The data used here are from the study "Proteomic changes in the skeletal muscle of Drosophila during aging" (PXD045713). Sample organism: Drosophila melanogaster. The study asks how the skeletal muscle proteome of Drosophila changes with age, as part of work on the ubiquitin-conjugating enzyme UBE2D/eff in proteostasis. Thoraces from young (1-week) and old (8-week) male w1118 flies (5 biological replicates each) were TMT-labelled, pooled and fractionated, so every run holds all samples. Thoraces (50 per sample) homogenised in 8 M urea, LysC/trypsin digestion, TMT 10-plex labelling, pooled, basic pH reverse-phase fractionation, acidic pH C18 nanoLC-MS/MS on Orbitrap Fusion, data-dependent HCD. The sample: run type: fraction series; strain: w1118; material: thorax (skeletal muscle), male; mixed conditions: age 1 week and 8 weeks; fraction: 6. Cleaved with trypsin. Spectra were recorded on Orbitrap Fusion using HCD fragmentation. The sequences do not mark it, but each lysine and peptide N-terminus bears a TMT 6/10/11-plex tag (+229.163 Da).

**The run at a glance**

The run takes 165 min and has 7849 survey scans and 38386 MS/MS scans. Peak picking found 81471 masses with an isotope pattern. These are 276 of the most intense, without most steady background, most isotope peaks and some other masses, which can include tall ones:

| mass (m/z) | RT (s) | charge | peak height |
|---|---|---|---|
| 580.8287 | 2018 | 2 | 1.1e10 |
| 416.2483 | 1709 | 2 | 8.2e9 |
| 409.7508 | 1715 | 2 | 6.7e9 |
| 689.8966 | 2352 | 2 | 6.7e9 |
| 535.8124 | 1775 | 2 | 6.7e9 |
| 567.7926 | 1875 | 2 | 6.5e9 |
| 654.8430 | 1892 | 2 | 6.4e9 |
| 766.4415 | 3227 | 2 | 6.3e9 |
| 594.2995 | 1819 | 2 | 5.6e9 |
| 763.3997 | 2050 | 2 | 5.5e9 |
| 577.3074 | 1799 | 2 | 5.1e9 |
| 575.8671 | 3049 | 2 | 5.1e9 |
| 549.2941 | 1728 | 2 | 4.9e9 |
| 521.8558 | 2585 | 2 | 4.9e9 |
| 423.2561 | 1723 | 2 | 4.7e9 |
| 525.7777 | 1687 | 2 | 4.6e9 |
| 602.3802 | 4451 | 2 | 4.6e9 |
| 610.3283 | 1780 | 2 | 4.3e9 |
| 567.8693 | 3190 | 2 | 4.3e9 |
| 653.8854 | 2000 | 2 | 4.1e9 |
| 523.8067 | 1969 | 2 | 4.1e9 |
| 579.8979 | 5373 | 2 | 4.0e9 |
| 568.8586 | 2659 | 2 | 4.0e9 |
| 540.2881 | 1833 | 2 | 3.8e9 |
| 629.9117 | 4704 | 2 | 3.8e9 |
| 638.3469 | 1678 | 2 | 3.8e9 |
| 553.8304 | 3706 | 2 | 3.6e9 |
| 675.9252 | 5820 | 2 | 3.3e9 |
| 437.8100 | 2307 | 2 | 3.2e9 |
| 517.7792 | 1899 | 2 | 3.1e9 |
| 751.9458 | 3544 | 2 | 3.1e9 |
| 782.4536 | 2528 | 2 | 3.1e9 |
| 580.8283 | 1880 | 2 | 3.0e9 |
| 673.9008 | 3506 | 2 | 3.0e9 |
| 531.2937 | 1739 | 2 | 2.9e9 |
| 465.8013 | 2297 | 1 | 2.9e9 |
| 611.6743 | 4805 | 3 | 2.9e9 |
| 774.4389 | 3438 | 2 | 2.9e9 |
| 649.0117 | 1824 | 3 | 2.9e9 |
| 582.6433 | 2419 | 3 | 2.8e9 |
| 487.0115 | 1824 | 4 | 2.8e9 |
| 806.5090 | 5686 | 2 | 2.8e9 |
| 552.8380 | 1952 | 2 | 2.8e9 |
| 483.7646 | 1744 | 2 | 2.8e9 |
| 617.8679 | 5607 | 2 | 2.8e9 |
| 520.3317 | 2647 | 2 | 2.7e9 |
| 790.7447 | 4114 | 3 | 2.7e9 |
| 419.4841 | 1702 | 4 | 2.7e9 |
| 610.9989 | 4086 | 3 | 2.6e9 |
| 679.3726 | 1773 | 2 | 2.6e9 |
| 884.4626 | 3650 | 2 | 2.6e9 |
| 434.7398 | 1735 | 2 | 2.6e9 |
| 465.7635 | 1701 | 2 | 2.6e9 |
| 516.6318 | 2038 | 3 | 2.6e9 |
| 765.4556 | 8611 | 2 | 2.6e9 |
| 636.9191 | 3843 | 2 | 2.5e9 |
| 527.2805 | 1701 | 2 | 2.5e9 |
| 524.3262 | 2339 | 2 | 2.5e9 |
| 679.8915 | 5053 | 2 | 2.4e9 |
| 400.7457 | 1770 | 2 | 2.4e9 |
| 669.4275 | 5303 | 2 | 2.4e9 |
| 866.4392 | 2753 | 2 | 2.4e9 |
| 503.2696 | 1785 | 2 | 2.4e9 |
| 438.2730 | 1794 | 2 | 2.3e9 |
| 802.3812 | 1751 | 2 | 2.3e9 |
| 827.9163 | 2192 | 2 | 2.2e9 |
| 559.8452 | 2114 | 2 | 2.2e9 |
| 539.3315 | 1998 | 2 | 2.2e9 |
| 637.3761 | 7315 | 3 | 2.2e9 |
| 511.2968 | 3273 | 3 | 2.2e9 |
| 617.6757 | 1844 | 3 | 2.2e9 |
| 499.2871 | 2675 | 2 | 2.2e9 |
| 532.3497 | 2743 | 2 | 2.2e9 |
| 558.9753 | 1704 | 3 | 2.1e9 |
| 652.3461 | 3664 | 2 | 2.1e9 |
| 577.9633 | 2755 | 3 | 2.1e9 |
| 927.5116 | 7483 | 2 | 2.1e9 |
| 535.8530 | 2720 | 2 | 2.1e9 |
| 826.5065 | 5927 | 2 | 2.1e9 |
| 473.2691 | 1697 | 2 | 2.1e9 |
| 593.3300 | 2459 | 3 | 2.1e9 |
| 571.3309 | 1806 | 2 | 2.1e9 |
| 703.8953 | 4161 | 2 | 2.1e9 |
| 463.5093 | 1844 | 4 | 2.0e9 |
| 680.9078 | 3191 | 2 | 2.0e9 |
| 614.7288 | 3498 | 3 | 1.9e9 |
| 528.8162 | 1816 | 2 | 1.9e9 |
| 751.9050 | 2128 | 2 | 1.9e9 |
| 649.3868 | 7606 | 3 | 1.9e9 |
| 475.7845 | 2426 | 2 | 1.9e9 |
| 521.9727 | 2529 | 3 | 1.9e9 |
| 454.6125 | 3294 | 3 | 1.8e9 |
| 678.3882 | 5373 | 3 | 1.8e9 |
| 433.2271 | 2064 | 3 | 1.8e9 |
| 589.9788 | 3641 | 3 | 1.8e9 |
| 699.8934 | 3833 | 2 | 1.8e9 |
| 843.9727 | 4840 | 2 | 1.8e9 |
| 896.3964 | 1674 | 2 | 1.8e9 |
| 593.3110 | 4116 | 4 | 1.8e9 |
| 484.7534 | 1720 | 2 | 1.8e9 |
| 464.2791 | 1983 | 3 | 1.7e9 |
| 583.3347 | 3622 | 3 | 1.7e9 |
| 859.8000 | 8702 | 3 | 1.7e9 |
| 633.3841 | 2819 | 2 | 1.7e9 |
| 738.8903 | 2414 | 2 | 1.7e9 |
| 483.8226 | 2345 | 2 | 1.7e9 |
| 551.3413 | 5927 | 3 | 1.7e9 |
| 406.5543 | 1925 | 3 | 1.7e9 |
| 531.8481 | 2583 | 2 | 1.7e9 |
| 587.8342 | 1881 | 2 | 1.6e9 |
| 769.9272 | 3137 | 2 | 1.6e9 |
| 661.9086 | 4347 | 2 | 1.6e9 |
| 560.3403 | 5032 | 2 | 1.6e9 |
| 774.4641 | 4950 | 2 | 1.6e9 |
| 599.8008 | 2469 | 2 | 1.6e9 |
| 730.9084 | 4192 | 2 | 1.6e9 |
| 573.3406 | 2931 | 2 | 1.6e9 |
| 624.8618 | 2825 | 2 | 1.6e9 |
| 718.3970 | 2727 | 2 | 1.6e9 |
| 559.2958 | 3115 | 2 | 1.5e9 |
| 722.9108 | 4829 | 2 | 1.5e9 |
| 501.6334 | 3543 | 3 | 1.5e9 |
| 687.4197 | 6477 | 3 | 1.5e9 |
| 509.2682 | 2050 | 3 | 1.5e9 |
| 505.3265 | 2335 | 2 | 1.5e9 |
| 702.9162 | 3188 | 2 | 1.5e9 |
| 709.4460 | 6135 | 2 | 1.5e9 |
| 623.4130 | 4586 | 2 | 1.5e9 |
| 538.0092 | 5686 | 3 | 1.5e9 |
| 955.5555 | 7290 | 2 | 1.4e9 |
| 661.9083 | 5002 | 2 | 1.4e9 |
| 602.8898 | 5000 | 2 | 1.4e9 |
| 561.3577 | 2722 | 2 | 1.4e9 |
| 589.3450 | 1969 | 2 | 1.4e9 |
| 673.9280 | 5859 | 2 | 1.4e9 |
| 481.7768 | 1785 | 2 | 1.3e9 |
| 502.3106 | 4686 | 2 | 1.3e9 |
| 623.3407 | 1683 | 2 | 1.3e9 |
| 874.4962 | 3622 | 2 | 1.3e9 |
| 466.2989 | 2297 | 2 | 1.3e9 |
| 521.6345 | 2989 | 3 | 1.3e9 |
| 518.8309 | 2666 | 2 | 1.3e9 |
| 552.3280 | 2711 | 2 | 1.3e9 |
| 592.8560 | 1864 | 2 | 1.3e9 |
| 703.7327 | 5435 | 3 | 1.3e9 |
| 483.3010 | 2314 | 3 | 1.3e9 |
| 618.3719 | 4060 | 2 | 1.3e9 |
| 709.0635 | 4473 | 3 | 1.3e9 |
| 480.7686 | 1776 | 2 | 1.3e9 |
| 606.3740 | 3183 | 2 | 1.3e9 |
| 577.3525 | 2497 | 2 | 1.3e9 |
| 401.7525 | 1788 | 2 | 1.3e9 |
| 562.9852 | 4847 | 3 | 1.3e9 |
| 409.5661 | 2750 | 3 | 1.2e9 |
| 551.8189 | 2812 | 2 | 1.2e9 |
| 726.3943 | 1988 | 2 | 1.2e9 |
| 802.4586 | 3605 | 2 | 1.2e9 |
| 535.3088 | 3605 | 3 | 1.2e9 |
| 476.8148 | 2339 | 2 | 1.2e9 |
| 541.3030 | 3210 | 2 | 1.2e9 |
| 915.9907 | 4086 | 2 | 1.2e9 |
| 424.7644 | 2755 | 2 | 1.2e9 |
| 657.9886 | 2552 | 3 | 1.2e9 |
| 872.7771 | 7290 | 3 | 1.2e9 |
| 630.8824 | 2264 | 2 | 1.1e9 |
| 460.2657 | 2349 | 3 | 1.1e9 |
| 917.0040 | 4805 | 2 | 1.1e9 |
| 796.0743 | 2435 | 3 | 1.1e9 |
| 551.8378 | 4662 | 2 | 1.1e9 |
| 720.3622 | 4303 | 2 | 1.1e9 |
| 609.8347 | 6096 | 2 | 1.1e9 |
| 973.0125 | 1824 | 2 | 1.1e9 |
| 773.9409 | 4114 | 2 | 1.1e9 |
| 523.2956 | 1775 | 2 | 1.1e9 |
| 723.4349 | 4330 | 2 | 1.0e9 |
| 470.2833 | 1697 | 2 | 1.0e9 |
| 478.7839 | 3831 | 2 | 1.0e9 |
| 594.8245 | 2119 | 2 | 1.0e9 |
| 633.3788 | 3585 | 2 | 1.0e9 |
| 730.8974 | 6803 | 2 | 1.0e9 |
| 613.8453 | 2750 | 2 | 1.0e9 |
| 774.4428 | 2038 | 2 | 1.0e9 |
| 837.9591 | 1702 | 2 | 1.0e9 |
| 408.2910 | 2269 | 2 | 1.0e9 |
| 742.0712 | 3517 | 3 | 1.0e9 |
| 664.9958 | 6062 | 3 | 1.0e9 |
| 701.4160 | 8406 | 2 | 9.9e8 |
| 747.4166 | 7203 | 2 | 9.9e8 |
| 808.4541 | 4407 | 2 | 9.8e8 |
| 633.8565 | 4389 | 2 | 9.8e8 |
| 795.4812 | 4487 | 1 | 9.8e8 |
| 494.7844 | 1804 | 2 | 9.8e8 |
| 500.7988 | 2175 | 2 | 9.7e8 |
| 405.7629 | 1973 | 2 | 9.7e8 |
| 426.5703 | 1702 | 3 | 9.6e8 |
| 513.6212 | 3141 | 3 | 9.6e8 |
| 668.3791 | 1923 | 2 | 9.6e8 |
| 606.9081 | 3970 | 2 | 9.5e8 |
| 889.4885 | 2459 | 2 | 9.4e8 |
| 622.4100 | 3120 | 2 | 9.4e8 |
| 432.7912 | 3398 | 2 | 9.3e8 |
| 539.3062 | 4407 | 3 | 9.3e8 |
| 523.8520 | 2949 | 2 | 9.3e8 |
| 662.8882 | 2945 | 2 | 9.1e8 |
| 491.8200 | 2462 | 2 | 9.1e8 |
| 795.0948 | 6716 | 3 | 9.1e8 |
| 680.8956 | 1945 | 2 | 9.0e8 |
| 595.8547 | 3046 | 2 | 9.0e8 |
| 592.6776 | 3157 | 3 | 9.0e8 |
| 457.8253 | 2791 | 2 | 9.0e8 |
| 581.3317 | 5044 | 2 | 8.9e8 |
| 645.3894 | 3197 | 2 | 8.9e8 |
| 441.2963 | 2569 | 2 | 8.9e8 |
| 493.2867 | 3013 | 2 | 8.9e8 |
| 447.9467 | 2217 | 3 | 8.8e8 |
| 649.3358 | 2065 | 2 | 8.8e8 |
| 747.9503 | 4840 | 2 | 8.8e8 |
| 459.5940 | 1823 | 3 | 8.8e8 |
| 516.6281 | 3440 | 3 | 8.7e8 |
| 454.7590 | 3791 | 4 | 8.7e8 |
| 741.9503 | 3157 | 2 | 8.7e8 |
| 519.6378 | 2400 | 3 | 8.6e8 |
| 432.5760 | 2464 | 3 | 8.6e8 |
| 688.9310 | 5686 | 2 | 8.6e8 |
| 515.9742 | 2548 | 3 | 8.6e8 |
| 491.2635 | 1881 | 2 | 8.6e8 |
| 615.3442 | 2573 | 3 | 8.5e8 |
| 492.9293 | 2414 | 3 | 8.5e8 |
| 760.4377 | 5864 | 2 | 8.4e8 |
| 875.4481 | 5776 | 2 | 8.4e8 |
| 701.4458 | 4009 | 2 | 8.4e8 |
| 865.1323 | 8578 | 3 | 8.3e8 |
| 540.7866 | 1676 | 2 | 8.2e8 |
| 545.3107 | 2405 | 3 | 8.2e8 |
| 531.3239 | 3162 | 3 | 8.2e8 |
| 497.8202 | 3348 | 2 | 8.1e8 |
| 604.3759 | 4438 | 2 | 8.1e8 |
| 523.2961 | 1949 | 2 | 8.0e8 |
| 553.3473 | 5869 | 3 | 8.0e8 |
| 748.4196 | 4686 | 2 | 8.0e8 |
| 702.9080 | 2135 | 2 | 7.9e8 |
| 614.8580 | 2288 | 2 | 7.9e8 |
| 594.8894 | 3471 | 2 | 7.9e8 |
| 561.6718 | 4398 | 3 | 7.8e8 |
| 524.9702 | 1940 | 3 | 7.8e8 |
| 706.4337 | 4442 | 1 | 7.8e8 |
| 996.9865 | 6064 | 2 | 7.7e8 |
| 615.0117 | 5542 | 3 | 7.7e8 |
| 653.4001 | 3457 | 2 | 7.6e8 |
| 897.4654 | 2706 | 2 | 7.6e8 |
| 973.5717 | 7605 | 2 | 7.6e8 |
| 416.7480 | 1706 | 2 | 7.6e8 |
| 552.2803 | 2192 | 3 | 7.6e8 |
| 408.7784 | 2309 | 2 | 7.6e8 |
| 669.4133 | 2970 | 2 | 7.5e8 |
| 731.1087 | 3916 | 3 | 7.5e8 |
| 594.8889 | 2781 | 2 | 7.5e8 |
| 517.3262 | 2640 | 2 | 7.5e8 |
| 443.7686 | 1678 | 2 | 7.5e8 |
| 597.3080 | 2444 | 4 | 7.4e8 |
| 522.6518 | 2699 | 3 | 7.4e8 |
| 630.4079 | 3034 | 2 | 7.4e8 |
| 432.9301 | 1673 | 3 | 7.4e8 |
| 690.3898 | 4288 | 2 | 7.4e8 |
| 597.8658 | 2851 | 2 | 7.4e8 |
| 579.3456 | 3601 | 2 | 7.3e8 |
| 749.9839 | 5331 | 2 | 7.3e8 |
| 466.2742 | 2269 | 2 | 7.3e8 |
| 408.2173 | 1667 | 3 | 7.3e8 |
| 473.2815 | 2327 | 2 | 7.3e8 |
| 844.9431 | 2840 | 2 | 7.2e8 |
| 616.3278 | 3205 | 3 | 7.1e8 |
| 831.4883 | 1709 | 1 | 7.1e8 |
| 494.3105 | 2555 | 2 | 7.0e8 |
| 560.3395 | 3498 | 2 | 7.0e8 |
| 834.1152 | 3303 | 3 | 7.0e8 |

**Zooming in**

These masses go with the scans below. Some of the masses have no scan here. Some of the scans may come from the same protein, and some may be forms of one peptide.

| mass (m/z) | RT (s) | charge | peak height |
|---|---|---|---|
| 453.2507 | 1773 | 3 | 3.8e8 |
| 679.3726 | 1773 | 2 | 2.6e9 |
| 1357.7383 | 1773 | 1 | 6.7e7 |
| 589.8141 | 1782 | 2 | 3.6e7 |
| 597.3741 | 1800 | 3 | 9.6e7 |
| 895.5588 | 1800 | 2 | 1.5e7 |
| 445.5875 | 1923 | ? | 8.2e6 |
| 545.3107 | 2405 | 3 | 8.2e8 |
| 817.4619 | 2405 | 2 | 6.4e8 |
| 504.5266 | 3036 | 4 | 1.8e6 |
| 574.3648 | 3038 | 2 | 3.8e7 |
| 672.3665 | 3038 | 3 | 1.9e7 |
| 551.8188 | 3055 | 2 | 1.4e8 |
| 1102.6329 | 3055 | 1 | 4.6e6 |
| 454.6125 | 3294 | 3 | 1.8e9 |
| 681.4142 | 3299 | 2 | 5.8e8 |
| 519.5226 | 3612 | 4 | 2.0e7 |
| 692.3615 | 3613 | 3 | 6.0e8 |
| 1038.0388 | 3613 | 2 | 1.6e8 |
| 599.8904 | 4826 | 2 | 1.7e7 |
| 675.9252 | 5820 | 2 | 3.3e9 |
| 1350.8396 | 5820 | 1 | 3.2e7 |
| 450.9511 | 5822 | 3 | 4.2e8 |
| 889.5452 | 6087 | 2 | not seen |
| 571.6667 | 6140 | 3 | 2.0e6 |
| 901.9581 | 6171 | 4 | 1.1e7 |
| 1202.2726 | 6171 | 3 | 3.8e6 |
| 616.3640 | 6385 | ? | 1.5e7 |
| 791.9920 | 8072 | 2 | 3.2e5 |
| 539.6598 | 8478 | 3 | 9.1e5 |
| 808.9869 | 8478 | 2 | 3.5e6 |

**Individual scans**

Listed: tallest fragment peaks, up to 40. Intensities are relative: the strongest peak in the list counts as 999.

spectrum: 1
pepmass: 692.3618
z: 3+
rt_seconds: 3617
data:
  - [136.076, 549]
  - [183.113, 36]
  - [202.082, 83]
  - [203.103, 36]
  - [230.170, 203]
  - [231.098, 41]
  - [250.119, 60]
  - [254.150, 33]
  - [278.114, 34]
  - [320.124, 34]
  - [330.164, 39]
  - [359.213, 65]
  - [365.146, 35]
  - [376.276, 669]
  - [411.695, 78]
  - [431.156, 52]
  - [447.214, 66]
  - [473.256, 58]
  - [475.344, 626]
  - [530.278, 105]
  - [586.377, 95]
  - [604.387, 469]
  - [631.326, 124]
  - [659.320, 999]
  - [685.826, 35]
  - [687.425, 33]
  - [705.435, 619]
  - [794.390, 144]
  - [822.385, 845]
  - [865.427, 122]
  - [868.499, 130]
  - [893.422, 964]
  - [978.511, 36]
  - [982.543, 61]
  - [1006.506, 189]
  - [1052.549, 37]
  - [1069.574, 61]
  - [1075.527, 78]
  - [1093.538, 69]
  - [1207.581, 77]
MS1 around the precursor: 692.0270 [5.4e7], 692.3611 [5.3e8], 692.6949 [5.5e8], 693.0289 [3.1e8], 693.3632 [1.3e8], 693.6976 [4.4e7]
Peak identities:
ion	m/z
y1	376.276
y2	475.344
y3	604.387
y4	705.435
y5	868.499
y6	982.543
y7	1069.574
b1	359.213
b2	473.256
b3	530.278
b4	659.320
b5	822.385
b6	893.422
b7	1006.506
b8	1093.538
b9	1207.581
y3-H2O	586.377
y4-H2O	687.425
y7-NH3	1052.549
b8-H2O	1075.527
a4	631.326
a5	794.390
a6	865.427
a7	978.511
internal SN	202.082
internal TE-CO	203.103
internal TE	231.098
internal NY-CO	250.119
internal NY	278.114
internal TEV	330.164
internal SNY	365.146
Imm-Y	136.076
intact tag	230.170
Best candidate: ENGEYALSNYTEVK
Chance of being right: 0.99

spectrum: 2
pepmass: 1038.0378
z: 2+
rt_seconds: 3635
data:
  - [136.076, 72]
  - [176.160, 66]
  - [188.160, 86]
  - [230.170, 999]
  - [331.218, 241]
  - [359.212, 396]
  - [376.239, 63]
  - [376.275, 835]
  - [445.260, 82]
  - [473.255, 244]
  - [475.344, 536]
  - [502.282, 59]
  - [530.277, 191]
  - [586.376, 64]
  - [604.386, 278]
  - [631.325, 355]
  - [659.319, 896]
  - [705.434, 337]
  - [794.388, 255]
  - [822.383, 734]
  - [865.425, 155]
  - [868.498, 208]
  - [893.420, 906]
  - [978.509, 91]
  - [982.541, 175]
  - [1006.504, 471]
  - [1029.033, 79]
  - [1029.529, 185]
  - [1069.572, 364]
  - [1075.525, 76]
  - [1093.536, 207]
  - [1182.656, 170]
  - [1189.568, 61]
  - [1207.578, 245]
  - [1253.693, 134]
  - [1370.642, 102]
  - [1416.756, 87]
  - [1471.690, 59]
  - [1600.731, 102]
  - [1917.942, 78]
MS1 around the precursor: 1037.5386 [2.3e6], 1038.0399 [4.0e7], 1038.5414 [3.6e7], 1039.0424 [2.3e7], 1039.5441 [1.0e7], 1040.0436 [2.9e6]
Same neutral mass as scan 1, at another charge and at about the same time. Recurring here: scan 1's b9, y1, y2, y3, y4, y5, y6 and y7.
Peak identities:
ion	m/z
y1	376.275
y2	475.344
y3	604.386
y4	705.434
y5	868.498
y6	982.541
y7	1069.572
y8	1182.656
y9	1253.693
y10	1416.756
b1	359.212
b2	473.255
b3	530.277
b4	659.319
b5	822.383
b6	893.420
b7	1006.504
b8	1093.536
b9	1207.578
b10	1370.642
b11	1471.690
b12	1600.731
y3-H2O	586.376
b8-H2O	1075.525
b9-H2O	1189.568
a1	331.218
a2	445.260
a3	502.282
a4	631.325
a5	794.388
a6	865.425
a7	978.509
parent-H2O 2+	1029.033
parent-NH3 2+	1029.529
Imm-Y	136.076
intact tag	230.170
Best candidate: ENGEYALSNYTEVK
Chance of being right: 0.99

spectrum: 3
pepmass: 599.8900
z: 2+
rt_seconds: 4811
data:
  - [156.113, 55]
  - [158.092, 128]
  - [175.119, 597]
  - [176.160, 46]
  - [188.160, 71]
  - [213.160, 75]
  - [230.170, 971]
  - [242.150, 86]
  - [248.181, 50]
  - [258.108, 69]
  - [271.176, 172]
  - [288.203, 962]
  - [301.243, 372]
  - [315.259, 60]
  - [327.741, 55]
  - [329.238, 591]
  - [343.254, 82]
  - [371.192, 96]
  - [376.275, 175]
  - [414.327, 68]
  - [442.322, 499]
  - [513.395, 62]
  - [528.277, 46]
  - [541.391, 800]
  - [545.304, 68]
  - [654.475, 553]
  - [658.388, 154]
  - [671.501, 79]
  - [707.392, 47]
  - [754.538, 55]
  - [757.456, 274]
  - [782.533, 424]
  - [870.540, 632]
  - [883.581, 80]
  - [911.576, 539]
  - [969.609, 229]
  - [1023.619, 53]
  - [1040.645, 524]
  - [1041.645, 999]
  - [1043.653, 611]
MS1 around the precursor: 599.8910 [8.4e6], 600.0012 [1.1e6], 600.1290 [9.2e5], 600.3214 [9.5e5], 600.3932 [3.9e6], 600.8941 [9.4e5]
Peak identities:
ion	m/z
y1	175.119
y2	288.203
y4	545.304
y5	658.388
y6	757.456
y7	870.540
b1	329.238
b2	442.322
b3	541.391
b4	654.475
b5	782.533
b6	911.576
y1-NH3	158.092
y2-NH3	271.176
y4-NH3	528.277
a1	301.243
a2	414.327
a3	513.395
a5	754.538
a6	883.581
internal IV	213.160
internal LQ	242.150
internal QE	258.108
internal LQE	371.192
intact tag	230.170
Best candidate: VIVLQEIR
Chance of being right: 0.99

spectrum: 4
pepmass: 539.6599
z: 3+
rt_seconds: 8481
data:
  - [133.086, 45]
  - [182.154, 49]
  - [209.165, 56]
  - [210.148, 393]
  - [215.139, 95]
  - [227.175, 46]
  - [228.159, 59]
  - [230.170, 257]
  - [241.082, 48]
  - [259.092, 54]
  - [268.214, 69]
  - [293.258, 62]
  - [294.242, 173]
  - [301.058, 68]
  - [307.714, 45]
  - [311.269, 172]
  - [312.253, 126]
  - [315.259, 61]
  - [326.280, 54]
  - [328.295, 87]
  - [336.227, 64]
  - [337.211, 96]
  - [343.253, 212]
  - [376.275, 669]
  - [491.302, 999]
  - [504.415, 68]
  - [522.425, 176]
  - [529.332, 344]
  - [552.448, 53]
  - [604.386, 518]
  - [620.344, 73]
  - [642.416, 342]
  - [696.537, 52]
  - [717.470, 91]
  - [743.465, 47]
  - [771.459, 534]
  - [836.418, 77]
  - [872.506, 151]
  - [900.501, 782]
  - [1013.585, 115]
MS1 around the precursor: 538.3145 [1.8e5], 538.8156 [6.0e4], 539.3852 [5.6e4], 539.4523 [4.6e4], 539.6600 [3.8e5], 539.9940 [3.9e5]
Peak identities:
ion	m/z
y1	376.275
y2	491.302
y3	604.386
y4	717.470
b1	343.253
b2	529.332
b3	642.416
b4	771.459
b5	900.501
b6	1013.585
a1	315.259
a4	743.465
a5	872.506
internal LL	227.175
internal EE-H2O	241.082
internal EE	259.092
intact tag	230.170
Best candidate: IWLEELLDK
Chance of being right: 0.99

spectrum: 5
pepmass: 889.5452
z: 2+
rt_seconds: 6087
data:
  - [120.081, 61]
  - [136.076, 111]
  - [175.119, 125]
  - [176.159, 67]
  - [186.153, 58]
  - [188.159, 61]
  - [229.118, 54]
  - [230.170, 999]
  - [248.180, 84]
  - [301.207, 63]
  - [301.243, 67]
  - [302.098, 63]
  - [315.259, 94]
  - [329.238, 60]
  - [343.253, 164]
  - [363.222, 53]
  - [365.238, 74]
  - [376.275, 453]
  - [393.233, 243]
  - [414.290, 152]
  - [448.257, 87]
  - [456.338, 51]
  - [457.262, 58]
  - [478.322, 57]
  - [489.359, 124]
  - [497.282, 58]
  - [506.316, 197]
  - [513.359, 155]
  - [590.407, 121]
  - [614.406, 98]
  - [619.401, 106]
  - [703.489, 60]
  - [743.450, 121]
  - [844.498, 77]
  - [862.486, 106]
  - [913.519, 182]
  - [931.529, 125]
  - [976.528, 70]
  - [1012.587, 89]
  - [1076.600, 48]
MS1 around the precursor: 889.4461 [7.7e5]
Peak identities:
ion	m/z
y1	376.275
y2	489.359
y3	590.407
y4	703.489
b1	393.233
b2	506.316
b3	619.401
b5	862.486
b6	976.528
a1	365.238
a2	478.322
Imm-Y	136.076
intact tag	230.170
Best candidate: YIIQDNVLTIK
Chance of being right: 0.99

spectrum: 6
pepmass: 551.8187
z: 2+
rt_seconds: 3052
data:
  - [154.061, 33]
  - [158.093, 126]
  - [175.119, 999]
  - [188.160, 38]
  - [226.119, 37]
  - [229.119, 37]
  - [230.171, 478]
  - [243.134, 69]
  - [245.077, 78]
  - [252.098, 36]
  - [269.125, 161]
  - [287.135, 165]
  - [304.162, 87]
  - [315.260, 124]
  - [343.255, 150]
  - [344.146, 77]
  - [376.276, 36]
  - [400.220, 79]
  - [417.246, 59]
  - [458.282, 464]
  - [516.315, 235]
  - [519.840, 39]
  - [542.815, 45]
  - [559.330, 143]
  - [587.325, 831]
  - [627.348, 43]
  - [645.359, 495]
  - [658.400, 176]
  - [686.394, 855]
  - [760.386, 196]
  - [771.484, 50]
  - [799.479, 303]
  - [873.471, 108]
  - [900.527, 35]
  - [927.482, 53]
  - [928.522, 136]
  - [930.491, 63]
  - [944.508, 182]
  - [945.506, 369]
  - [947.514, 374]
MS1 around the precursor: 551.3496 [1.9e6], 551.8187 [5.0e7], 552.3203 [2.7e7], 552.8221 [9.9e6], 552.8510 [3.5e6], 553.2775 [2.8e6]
Peak identities:
ion	m/z
y1	175.119
y2	304.162
y3	417.246
y4	516.315
y5	645.359
y6	760.386
b1	343.255
b2	458.282
b3	587.325
b4	686.394
b5	799.479
b6	928.522
y1-NH3	158.093
y2-NH3	287.135
y3-NH3	400.220
y5-H2O	627.348
a1	315.260
a3	559.330
a4	658.400
a5	771.484
a6	900.527
parent-H2O 2+	542.815
internal EV	229.119
internal IE	243.134
internal DE	245.077
internal DEV	344.146
intact tag	230.171
Best candidate: LDEVIER
Chance of being right: 0.99

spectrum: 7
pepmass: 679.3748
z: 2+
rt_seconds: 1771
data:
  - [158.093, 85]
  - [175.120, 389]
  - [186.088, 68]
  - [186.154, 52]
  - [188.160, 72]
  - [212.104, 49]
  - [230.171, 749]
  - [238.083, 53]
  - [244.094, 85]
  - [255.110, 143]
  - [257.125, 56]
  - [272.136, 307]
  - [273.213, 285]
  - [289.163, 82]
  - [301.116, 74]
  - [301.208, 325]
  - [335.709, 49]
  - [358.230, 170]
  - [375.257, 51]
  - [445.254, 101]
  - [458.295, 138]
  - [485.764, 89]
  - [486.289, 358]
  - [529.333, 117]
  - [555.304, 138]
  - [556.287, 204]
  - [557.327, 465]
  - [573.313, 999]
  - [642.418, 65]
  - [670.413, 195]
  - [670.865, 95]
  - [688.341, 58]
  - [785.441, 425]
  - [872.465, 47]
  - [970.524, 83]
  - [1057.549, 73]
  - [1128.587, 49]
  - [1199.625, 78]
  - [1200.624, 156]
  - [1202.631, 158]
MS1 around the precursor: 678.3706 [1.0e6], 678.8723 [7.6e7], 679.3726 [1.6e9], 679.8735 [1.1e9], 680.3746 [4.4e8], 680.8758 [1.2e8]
Peak identities:
ion	m/z
y1	175.120
y2	289.163
y4	445.254
y5	573.313
y6	688.341
y8	872.465
y10	1057.549
b1	301.208
b2	358.230
b3	486.289
b4	557.327
b5	670.413
b6	785.441
b8	970.524
y1-NH3	158.093
y2-NH3	272.136
y5-NH3	556.287
a1	273.213
a3	458.295
a4	529.333
a5	642.418
parent-NH3 2+	670.865
internal GQ	186.088
internal DQ	244.094
internal GQA	257.125
internal DQG	301.116
intact tag	230.171
Best candidate: AGQAIDQGVNR
Chance of being right: 0.99

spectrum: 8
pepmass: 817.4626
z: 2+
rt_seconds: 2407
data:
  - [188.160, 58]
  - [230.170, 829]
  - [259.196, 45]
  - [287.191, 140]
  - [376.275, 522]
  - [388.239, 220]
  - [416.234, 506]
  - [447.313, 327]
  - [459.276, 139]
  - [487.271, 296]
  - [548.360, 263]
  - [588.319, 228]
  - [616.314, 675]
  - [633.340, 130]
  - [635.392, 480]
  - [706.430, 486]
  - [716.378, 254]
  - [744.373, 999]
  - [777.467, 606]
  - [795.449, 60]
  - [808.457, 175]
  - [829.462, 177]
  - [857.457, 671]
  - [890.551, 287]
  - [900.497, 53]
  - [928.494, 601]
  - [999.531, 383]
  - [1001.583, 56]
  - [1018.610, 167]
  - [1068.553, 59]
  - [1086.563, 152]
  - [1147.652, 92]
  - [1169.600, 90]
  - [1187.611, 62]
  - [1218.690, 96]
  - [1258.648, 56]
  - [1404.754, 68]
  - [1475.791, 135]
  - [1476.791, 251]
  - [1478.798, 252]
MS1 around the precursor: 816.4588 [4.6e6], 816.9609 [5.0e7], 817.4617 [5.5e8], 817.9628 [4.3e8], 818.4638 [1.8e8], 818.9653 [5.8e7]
Peak identities:
ion	m/z
y1	376.275
y2	447.313
y3	548.360
y4	635.392
y5	706.430
y6	777.467
y7	890.551
y8	1018.610
y9	1147.652
y10	1218.690
b1	287.191
b2	416.234
b3	487.271
b4	616.314
b5	744.373
b6	857.457
b7	928.494
b8	999.531
b9	1086.563
b10	1187.611
b11	1258.648
y8-NH3	1001.583
b9-H2O	1068.553
b10-H2O	1169.600
a1	259.196
a2	388.239
a3	459.276
a4	588.319
a5	716.378
a6	829.462
a7	900.497
parent-H2O 2+	808.457
intact tag	230.170
Best candidate: GEAEQLAASTAK
Chance of being right: 0.99

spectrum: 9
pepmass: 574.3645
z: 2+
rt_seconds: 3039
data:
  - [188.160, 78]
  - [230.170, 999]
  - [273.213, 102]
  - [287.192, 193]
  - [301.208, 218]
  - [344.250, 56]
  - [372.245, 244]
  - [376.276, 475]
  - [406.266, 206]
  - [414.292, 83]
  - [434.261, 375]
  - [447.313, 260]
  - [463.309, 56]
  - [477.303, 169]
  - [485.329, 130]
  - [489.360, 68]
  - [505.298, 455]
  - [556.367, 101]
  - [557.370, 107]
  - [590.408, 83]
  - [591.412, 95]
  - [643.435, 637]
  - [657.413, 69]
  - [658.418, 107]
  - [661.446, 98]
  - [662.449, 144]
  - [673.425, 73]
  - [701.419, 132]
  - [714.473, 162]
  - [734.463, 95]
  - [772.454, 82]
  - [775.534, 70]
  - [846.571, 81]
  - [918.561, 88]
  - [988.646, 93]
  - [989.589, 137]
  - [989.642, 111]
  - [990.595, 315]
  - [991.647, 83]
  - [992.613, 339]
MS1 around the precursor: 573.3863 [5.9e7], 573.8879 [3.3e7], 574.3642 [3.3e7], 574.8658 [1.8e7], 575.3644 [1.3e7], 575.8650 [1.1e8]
Peak identities:
ion	m/z
y1	376.276
y2	447.313
y4	643.435
y5	714.473
b1	287.192
b2	434.261
b3	505.298
b5	701.419
b6	772.454
a2	406.266
a3	477.303
a5	673.425
intact tag	230.170
Best candidate: GFAPVAK
Chance of being right: 0.99

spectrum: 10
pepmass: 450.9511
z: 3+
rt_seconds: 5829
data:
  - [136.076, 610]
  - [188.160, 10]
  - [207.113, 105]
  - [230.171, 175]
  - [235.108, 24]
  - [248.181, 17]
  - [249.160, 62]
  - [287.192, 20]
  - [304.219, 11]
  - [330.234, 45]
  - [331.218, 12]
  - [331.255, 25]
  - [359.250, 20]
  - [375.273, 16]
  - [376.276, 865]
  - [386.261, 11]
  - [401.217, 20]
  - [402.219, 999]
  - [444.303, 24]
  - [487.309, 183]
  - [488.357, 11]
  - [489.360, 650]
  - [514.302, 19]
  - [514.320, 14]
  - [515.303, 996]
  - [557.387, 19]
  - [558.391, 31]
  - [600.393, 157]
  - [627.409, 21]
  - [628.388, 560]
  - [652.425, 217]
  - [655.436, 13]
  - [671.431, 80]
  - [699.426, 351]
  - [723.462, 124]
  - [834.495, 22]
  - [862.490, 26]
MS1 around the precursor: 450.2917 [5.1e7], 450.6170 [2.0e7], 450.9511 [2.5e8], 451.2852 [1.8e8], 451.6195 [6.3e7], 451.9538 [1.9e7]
Peak identities:
ion	m/z
y1	376.276
y2	489.360
y3	652.425
y4	723.462
b1	287.192
b2	402.219
b3	515.303
b4	628.388
b5	699.426
b6	862.490
y1-NH3	359.250
a3	487.309
a4	600.393
a5	671.431
a6	834.495
internal AY-CO	207.113
internal AY	235.108
Imm-Y	136.076
intact tag	230.171
Best candidate: GDLIAYLK
Chance of being right: 0.99

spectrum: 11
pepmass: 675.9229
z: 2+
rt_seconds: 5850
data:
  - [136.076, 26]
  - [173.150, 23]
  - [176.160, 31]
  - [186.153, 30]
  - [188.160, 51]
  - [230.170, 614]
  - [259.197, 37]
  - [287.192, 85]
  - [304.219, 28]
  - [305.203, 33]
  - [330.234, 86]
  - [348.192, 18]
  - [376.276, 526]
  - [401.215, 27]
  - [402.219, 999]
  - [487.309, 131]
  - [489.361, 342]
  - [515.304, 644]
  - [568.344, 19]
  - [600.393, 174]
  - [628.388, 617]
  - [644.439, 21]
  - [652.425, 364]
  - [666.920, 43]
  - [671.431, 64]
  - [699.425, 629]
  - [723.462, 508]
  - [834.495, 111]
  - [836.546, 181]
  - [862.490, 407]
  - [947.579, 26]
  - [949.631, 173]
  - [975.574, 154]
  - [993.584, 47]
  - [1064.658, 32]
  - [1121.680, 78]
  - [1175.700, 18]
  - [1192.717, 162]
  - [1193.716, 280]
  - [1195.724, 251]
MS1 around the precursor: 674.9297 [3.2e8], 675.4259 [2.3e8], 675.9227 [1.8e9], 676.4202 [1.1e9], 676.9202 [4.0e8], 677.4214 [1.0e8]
Same neutral mass as scan 10, in a different charge state and at about the same time. Recurring here: scan 10's b3, b4, b5, b6, y1, y2, y3 and y4.
Peak identities:
ion	m/z
y1	376.276
y2	489.361
y3	652.425
y4	723.462
y5	836.546
y6	949.631
y7	1064.658
b1	287.192
b2	402.219
b3	515.304
b4	628.388
b5	699.425
b6	862.490
b7	975.574
a1	259.197
a3	487.309
a4	600.393
a5	671.431
a6	834.495
a7	947.579
parent-H2O 2+	666.920
internal IAY	348.192
Imm-Y	136.076
intact tag	230.170
Best candidate: GDLIAYLK
Chance of being right: 0.99

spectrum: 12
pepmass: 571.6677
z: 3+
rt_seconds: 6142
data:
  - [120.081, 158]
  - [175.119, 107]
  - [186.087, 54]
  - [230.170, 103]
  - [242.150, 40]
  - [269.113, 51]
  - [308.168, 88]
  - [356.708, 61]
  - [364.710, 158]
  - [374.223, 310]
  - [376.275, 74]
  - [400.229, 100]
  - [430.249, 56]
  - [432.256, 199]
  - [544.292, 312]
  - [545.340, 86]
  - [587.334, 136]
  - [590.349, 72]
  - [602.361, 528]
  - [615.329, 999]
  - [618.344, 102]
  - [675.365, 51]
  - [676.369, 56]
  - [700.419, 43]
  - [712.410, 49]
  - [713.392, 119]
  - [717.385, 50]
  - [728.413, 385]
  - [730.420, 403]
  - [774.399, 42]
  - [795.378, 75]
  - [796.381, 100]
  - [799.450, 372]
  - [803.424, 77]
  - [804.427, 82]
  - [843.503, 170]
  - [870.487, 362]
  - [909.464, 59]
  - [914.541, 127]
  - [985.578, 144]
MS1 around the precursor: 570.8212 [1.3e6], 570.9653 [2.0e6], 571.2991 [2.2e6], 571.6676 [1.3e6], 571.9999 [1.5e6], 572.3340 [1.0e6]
Peak identities:
ion	m/z
y1	175.119
y4	432.256
y5	545.340
y6	602.361
y7	730.420
y8	843.503
y9	914.541
y10	985.578
b2	430.249
b3	544.292
b4	615.329
b5	728.413
b6	799.450
b7	870.487
y7-H2O	712.410
y7-NH3	713.392
y7-H2O 2+	356.708
a4	587.334
a5	700.419
internal NA	186.087
internal LQ	242.150
intact tag	230.170
Best candidate: AENALAALQGIGSIR
Chance of being right: 0.99

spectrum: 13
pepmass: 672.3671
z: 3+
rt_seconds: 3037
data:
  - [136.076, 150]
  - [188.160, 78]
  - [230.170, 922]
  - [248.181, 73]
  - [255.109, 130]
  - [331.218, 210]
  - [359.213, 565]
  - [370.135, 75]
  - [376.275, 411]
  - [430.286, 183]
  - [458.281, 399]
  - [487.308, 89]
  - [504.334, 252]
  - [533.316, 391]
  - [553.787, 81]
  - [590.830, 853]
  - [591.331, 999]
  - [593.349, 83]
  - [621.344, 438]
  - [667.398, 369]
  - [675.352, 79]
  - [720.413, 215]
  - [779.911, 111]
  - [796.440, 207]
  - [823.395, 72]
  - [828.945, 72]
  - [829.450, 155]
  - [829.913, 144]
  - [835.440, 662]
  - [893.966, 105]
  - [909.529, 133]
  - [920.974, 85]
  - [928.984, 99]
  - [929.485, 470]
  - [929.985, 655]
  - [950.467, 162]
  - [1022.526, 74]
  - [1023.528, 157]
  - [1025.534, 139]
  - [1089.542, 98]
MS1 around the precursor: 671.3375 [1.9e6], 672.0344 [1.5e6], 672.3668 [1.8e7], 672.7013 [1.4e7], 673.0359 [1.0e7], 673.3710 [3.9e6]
Peak identities:
ion	m/z
y1	376.275
y2	504.334
y3	667.398
y4	796.440
y5	909.529
y6 2+	533.316
y7 2+	590.830
y11 2+	828.945
b1	359.213
b2	458.281
b3	621.344
b4	720.413
b5	835.440
b6	950.467
b7 2+	553.787
y2-NH3	487.308
b7-NH3	1089.542
a1	331.218
a2	430.286
a3	593.349
Imm-Y	136.076
intact tag	230.170
y7 2+ M+1	591.331
Best candidate: EVYVDDRLEYQK
Chance of being right: 0.99

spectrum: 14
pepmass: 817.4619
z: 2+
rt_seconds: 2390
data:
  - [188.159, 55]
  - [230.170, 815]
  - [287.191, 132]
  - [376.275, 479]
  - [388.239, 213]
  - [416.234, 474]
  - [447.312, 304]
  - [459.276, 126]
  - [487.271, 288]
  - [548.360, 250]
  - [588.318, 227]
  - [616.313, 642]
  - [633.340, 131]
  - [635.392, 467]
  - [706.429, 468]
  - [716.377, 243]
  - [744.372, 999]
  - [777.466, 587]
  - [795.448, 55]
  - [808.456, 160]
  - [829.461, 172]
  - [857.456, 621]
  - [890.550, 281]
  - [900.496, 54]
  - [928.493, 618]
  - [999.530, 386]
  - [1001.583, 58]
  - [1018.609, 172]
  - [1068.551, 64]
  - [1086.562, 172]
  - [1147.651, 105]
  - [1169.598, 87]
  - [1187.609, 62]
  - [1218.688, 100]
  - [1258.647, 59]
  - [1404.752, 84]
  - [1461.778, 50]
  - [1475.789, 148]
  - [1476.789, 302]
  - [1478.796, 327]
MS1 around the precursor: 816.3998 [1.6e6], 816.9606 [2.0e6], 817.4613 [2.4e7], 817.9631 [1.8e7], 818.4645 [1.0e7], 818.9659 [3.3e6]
The same precursor as scan 8 and at about the same time. Recurring here: that scan's y3, y4, y5, y6, y7, y8, y9 and y10.
Peak identities:
ion	m/z
y1	376.275
y2	447.312
y3	548.360
y4	635.392
y5	706.429
y6	777.466
y7	890.550
y8	1018.609
y9	1147.651
y10	1218.688
b1	287.191
b2	416.234
b3	487.271
b4	616.313
b5	744.372
b6	857.456
b7	928.493
b8	999.530
b9	1086.562
b10	1187.609
b11	1258.647
y8-NH3	1001.583
b9-H2O	1068.551
b10-H2O	1169.598
a2	388.239
a3	459.276
a4	588.318
a5	716.377
a6	829.461
a7	900.496
parent-H2O 2+	808.456
intact tag	230.170
Best candidate: GEAEQLAASTAK
Chance of being right: 0.99

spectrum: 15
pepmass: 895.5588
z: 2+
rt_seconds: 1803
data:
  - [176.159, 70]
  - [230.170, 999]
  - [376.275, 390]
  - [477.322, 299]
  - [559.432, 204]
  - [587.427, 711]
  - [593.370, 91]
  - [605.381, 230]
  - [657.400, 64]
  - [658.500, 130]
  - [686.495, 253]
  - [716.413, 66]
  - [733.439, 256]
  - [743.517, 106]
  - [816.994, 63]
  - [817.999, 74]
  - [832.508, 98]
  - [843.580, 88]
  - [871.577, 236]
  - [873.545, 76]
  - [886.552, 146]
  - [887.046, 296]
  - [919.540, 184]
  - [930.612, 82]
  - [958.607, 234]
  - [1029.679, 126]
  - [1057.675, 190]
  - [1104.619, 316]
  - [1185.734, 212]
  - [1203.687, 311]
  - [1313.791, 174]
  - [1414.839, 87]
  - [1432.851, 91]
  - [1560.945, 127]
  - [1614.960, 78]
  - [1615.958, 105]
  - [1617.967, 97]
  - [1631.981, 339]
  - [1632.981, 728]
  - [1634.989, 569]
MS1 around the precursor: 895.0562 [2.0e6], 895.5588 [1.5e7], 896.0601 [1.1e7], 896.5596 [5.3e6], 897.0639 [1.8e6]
Peak identities:
ion	m/z
y1	376.275
y2	477.322
y3	605.381
y4	733.439
y5	832.508
y6	919.540
y8	1104.619
y9	1203.687
b1	587.427
b2	686.495
b3	743.517
b4	871.577
b5	958.607
b6	1057.675
b7	1185.734
b7 2+	593.370
b8	1313.791
b8 2+	657.400
b9	1414.839
y4-NH3	716.413
a1	559.432
a2	658.500
a4	843.580
a5	930.612
a6	1029.679
parent-H2O 2+	886.552
parent-NH3 2+	887.046
intact tag	230.170
Best candidate: KVGQSVQQTK
Chance of being right: 0.99

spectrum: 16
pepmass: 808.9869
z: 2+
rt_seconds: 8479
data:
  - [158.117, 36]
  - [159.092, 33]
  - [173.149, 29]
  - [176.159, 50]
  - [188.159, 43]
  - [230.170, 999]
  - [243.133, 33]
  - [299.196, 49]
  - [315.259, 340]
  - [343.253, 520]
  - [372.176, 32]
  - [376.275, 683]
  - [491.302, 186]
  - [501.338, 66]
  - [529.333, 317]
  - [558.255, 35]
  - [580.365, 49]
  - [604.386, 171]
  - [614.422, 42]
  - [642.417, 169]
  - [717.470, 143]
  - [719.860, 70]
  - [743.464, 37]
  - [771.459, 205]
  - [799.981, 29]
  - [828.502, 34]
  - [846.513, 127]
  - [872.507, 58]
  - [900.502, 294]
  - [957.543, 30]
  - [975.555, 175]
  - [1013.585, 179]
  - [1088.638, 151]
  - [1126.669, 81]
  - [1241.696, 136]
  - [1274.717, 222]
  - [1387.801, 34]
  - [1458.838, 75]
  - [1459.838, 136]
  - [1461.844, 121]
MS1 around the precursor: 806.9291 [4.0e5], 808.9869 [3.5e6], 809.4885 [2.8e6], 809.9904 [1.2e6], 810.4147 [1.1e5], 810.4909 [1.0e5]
Same neutral mass as scan 4, at another charge and at about the same time. Recurring here: that scan's b3, b4, b5, b6, y1, y2, y3 and y4.
Peak identities:
ion	m/z
y1	376.275
y2	491.302
y3	604.386
y4	717.470
y5	846.513
y6	975.555
y7	1088.638
y8	1274.717
b1	343.253
b2	529.333
b3	642.417
b4	771.459
b5	900.502
b6	1013.585
b7	1126.669
b8	1241.696
y5-H2O	828.502
y6-H2O	957.543
a1	315.259
a2	501.338
a3	614.422
a4	743.464
a5	872.507
parent-H2O 2+	799.981
internal LE	243.133
internal LEE	372.176
internal WLEE	558.255
Imm-W	159.092
intact tag	230.170
Best candidate: IWLEELLDK
Chance of being right: 0.99

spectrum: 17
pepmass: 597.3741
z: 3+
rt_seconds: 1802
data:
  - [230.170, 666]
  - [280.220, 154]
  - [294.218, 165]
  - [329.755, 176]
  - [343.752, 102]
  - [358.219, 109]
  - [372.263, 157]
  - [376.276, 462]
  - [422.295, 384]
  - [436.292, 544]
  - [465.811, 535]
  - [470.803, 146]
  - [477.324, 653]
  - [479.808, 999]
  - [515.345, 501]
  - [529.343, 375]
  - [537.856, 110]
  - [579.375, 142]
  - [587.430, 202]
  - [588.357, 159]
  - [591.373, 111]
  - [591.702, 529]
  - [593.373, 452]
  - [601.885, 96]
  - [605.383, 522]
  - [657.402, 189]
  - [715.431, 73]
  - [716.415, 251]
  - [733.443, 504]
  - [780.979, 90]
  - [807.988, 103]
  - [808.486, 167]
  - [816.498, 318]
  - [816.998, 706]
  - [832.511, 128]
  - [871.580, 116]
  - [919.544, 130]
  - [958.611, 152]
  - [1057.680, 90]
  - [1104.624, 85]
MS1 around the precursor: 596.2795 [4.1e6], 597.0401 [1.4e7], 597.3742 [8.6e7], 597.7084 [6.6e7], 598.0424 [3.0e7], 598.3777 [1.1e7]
The same neutral mass as scan 15, at another charge and at about the same time. Recurring here: that scan's b8 2+, y1, y2, y3, y4, y5, y6 and y8.
Peak identities:
ion	m/z
y1	376.276
y2	477.324
y3	605.383
y4	733.443
y5	832.511
y6	919.544
y8	1104.624
b1	587.430
b1 2+	294.218
b2 2+	343.752
b3 2+	372.263
b4	871.580
b4 2+	436.292
b5	958.611
b5 2+	479.808
b6	1057.680
b6 2+	529.343
b7 2+	593.373
b8 2+	657.402
y3-NH3	588.357
y4-H2O	715.431
y4-NH3	716.415
y4-H2O 2+	358.219
b5-H2O 2+	470.803
parent-H2O 3+	591.373
parent-NH3 3+	591.702
intact tag	230.170
Best candidate: KVGQSVQQTK
Chance of being right: 0.99

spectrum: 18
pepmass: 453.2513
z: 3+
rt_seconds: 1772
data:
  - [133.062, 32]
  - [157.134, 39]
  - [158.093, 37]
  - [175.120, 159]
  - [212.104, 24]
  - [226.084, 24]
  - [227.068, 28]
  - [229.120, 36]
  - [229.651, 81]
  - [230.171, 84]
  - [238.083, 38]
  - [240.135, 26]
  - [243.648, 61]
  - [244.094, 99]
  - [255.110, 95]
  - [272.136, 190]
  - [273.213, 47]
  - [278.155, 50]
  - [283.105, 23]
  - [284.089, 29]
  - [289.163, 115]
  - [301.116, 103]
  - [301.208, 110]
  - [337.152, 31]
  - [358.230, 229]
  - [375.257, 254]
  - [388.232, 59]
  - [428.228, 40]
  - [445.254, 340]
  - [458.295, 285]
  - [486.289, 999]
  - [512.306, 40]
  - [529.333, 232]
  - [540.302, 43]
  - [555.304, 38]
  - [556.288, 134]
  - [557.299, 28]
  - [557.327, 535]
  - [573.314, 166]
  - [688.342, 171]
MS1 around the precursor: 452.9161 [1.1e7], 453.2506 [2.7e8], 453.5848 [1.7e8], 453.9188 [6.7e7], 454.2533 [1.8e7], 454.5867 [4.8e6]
The same neutral mass as scan 7, at another charge and at about the same time. Shared peaks include that scan's b2, b3, b4, y1, y2, y4, y5 and y6.
Peak identities:
ion	m/z
y1	175.120
y2	289.163
y3	388.232
y4	445.254
y5	573.314
y6	688.342
b1	301.208
b2	358.230
b3	486.289
b4	557.327
y1-NH3	158.093
y2-NH3	272.136
y4-NH3	428.228
y5-NH3	556.288
b4-NH3	540.302
a1	273.213
a3	458.295
a4	529.333
internal ID	229.120
internal DQ	244.094
internal DQG	301.116
intact tag	230.171
Best candidate: AGQAIDQGVNR
Chance of being right: 0.99

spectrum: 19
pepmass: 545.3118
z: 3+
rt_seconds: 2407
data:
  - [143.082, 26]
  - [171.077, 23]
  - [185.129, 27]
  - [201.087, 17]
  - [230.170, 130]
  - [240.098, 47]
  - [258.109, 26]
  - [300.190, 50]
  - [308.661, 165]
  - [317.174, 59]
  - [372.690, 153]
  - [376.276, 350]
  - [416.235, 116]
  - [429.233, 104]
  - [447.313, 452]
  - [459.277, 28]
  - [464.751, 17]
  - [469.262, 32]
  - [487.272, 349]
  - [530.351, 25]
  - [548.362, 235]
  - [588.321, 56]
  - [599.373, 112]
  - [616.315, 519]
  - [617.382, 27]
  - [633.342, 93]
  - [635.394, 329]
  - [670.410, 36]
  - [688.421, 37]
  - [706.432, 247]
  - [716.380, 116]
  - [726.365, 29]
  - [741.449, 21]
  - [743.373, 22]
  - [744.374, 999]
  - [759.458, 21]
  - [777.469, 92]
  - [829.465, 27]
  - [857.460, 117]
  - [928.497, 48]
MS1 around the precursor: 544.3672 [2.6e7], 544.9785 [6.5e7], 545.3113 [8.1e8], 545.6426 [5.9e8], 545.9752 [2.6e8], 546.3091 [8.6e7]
Same neutral mass as scan 8, in a different charge state and at about the same time. The peaks in common include scan 8's b6, b7, y1, y2, y3, y4, y5 and y6.
Peak identities:
ion	m/z
y1	376.276
y2	447.313
y3	548.362
y4	635.394
y5	706.432
y6	777.469
b2	416.235
b3	487.272
b4	616.315
b5	744.374
b6	857.460
b7	928.497
y3-H2O	530.351
y4-H2O	617.382
y5-H2O	688.421
y6-H2O	759.458
b3-H2O	469.262
b5-H2O	726.365
a3	459.277
a4	588.321
a5	716.380
a6	829.465
internal AA	143.082
internal LA	185.129
internal EA	201.087
internal EQ-H2O	240.098
internal EQ	258.109
intact tag	230.170
Best candidate: GEAEQLAASTAK
Chance of being right: 0.99

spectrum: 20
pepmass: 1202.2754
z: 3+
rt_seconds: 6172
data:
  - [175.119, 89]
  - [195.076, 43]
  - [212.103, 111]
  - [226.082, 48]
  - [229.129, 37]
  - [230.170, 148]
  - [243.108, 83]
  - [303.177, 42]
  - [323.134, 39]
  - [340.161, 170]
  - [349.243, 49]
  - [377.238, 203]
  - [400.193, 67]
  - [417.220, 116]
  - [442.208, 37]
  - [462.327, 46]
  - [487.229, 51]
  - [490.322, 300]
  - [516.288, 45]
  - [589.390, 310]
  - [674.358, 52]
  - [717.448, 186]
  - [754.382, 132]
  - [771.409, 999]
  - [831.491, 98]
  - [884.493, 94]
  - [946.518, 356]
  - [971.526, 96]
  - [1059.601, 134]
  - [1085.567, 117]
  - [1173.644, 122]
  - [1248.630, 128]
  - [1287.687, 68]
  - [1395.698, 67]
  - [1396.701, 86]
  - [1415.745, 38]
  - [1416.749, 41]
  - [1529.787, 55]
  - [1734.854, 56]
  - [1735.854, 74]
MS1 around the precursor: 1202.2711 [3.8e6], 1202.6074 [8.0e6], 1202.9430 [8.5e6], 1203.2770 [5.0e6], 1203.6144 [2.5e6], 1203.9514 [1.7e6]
Peak identities:
ion	m/z
y1	175.119
y2	303.177
y3	417.220
y4	516.288
y6	674.358
y7	771.409
y8	884.493
y9	971.526
y10	1085.567
y11	1248.630
y12	1395.698
y15	1734.854
b1	377.238
b2	490.322
b3	589.390
b4	717.448
b5	831.491
b6	946.518
b7	1059.601
b8	1173.644
b9	1287.687
b10	1415.745
b11	1529.787
y3-NH3	400.193
y7-NH3	754.382
a1	349.243
a2	462.327
internal NP	212.103
internal QN	243.108
internal PNQ	340.161
internal PNQF	487.229
intact tag	230.170
y12 M+1	1396.701
b10 M+1	1416.749
y15 M+1	1735.854
Best candidate: FLVQNDLNNQNINNPNQFYNSLPGTVNQR
Chance of being right: 0.99

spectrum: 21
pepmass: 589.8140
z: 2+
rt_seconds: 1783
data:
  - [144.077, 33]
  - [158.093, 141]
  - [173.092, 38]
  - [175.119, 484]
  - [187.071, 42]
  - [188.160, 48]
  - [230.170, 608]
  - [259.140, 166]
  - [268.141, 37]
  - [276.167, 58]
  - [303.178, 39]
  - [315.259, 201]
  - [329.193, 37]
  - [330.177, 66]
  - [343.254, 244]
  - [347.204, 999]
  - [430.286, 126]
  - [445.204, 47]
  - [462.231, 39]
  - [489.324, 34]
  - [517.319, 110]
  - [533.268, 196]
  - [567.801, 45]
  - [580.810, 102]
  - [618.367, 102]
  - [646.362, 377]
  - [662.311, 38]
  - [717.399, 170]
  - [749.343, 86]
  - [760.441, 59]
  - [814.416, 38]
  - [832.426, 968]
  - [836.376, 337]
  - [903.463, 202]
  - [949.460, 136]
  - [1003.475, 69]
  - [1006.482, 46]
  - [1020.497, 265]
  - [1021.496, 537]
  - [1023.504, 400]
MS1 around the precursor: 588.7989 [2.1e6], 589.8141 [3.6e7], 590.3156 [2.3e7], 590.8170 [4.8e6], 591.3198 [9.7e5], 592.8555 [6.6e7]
Peak identities:
ion	m/z
y1	175.119
y2	276.167
y3	347.204
y4	462.231
y5	533.268
y6	662.311
y7	749.343
y8	836.376
b1	343.254
b2	430.286
b3	517.319
b4	646.362
b5	717.399
b6	832.426
b7	903.463
y1-NH3	158.093
y2-NH3	259.140
y3-H2O	329.193
y3-NH3	330.177
y4-NH3	445.204
b6-H2O	814.416
a1	315.259
a3	489.324
a4	618.367
parent-H2O 2+	580.810
internal AT	173.092
internal AD	187.071
intact tag	230.170
Best candidate: LSSEADATR
Chance of being right: 0.99

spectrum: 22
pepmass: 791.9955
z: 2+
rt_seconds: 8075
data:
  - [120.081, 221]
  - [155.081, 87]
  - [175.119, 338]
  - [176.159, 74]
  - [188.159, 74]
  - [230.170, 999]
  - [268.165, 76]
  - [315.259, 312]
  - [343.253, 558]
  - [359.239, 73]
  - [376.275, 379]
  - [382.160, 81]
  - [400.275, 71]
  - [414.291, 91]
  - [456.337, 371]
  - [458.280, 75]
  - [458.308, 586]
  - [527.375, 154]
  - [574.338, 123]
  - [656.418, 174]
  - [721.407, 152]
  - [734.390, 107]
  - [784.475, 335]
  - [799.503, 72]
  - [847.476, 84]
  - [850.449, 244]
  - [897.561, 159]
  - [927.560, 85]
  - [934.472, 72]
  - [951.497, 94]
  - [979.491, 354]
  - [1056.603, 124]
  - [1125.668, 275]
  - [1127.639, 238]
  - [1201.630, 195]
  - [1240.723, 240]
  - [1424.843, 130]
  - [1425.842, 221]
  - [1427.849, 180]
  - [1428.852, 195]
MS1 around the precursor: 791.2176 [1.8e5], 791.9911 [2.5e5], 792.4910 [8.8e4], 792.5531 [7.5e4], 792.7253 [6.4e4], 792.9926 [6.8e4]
Peak identities:
ion	m/z
y1	175.119
y3	359.239
y4	458.308
y7	799.503
y8	927.560
y9	1056.603
y10	1127.639
y11	1240.723
b1	343.253
b2	456.337
b3	527.375
b4	656.418
b5	784.475
b6	897.561
b8	1125.668
a1	315.259
intact tag	230.170
Best candidate: LIAEQLLDVAIR
Chance of being right: 0.90

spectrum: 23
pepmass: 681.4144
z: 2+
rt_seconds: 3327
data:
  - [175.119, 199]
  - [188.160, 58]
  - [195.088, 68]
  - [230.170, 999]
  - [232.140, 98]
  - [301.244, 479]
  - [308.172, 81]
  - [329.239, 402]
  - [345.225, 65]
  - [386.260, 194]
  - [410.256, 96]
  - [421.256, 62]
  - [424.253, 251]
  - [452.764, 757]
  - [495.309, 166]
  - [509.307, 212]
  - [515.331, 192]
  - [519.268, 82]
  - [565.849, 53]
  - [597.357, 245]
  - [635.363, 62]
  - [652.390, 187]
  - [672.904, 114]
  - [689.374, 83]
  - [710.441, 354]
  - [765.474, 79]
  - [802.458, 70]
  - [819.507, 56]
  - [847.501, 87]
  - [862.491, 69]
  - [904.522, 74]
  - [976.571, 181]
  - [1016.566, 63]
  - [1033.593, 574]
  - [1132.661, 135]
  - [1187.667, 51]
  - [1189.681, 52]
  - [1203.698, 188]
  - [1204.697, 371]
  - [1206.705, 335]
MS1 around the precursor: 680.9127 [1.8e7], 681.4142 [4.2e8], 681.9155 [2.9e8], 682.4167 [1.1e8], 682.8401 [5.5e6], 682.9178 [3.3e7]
Peak identities:
ion	m/z
y1	175.119
y2	232.140
y3	345.225
y5	515.331
y6	652.390
y7	765.474
y9	976.571
y10	1033.593
b1	329.239
b2	386.260
b4	597.357
b5	710.441
b6	847.501
b6 2+	424.253
b7	904.522
b7 2+	452.764
b8 2+	509.307
b9 2+	565.849
y6-NH3	635.363
y8-NH3	862.491
y10-NH3	1016.566
a1	301.244
a6	819.507
parent-NH3 2+	672.904
internal HG	195.088
internal LHG	308.172
internal LHGL	421.256
internal PNLHG	519.268
intact tag	230.170
Best candidate: VGPNLHGLIGR
Chance of being right: 0.99

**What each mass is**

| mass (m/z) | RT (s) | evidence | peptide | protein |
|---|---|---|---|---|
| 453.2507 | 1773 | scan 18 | AGQAIDQGVNR | RH51979p (Q8IGD2) |
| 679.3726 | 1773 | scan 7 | AGQAIDQGVNR | RH51979p (Q8IGD2) |
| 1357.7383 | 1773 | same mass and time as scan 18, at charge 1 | AGQAIDQGVNR | RH51979p (Q8IGD2) |
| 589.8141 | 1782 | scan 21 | LSSEADATR | Nup98-96 |
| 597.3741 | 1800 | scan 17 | KVGQSVQQTK | RH51979p (Q8IGD2) |
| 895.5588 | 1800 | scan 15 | KVGQSVQQTK | RH51979p (Q8IGD2) |
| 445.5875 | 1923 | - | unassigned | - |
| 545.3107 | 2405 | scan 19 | GEAEQLAASTAK | RH51979p (Q8IGD2) |
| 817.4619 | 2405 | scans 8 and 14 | GEAEQLAASTAK | RH51979p (Q8IGD2) |
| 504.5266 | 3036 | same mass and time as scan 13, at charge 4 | EVYVDDRLEYQK | Cont |
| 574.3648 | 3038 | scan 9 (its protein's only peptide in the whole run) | GFAPVAK | path (rests on one peptide) |
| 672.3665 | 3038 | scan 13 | EVYVDDRLEYQK | Cont |
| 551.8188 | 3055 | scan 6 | LDEVIER | aldehyde dehydrogenase (NAD(+)) (Q4QPQ0) |
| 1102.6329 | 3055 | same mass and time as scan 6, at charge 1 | LDEVIER | aldehyde dehydrogenase (NAD(+)) (Q4QPQ0) |
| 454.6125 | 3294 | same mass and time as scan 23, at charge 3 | VGPNLHGLIGR | Cyt-c-p |
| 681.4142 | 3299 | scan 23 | VGPNLHGLIGR | Cyt-c-p |
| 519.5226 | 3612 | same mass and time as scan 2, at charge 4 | ENGEYALSNYTEVK | aldehyde dehydrogenase (NAD(+)) (Q4QPQ0) |
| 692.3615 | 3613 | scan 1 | ENGEYALSNYTEVK | aldehyde dehydrogenase (NAD(+)) (Q4QPQ0) |
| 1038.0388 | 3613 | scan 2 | ENGEYALSNYTEVK | aldehyde dehydrogenase (NAD(+)) (Q4QPQ0) |
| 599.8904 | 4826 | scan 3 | VIVLQEIR | Cont |
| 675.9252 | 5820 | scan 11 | GDLIAYLK | Cyt-c-p |
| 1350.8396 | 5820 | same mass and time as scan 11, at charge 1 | GDLIAYLK | Cyt-c-p |
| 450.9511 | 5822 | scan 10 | GDLIAYLK | Cyt-c-p |
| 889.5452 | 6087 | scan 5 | YIIQDNVLTIK | Cont |
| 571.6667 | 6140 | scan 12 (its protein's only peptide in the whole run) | AENALAALQGIGSIR | dSpb1 (rests on one peptide) |
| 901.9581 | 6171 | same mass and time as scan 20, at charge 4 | FLVQNDLNNQNINNPNQFYNSLPGTVNQR | Cont |
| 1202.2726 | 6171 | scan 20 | FLVQNDLNNQNINNPNQFYNSLPGTVNQR | Cont |
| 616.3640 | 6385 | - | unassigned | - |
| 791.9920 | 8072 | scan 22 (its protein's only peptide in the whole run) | LIAEQLLDVAIR | g (rests on one peptide) |
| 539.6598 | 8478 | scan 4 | IWLEELLDK | Nup98-96 |
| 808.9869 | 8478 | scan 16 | IWLEELLDK | Nup98-96 |

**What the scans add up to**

- Scans 1, 2 and 6: 2 peptides of aldehyde dehydrogenase (NAD(+)) (Q4QPQ0). These scans cover residues 476-482 and 539-552 of its 563 residues.
- Scans 3, 5, 13 and 20: 4 peptides of Contactin (Cont, Q9VN14). These scans cover residues 246-274, 403-414, 711-721 and 842-849 of its 1390 residues.
- Scans 4, 16 and 21: 2 peptides of Nuclear pore complex protein Nup98-Nup96 (Nup98-96, Q9VCH5). These scans cover residues 617-625 and 1934-1942 of its 1960 residues.
- Scans 7, 8, 14, 15, 17, 18 and 19: 3 peptides of RH51979p (CG1648, Q8IGD2). These scans cover residues 59-80 and 93-103 of its 241 residues.
- Scans 10, 11 and 23: 2 peptides of Cytochrome c-2 (Cyt-c-p, P84029). These scans cover residues 33-43 and 97-104 of its 108 residues.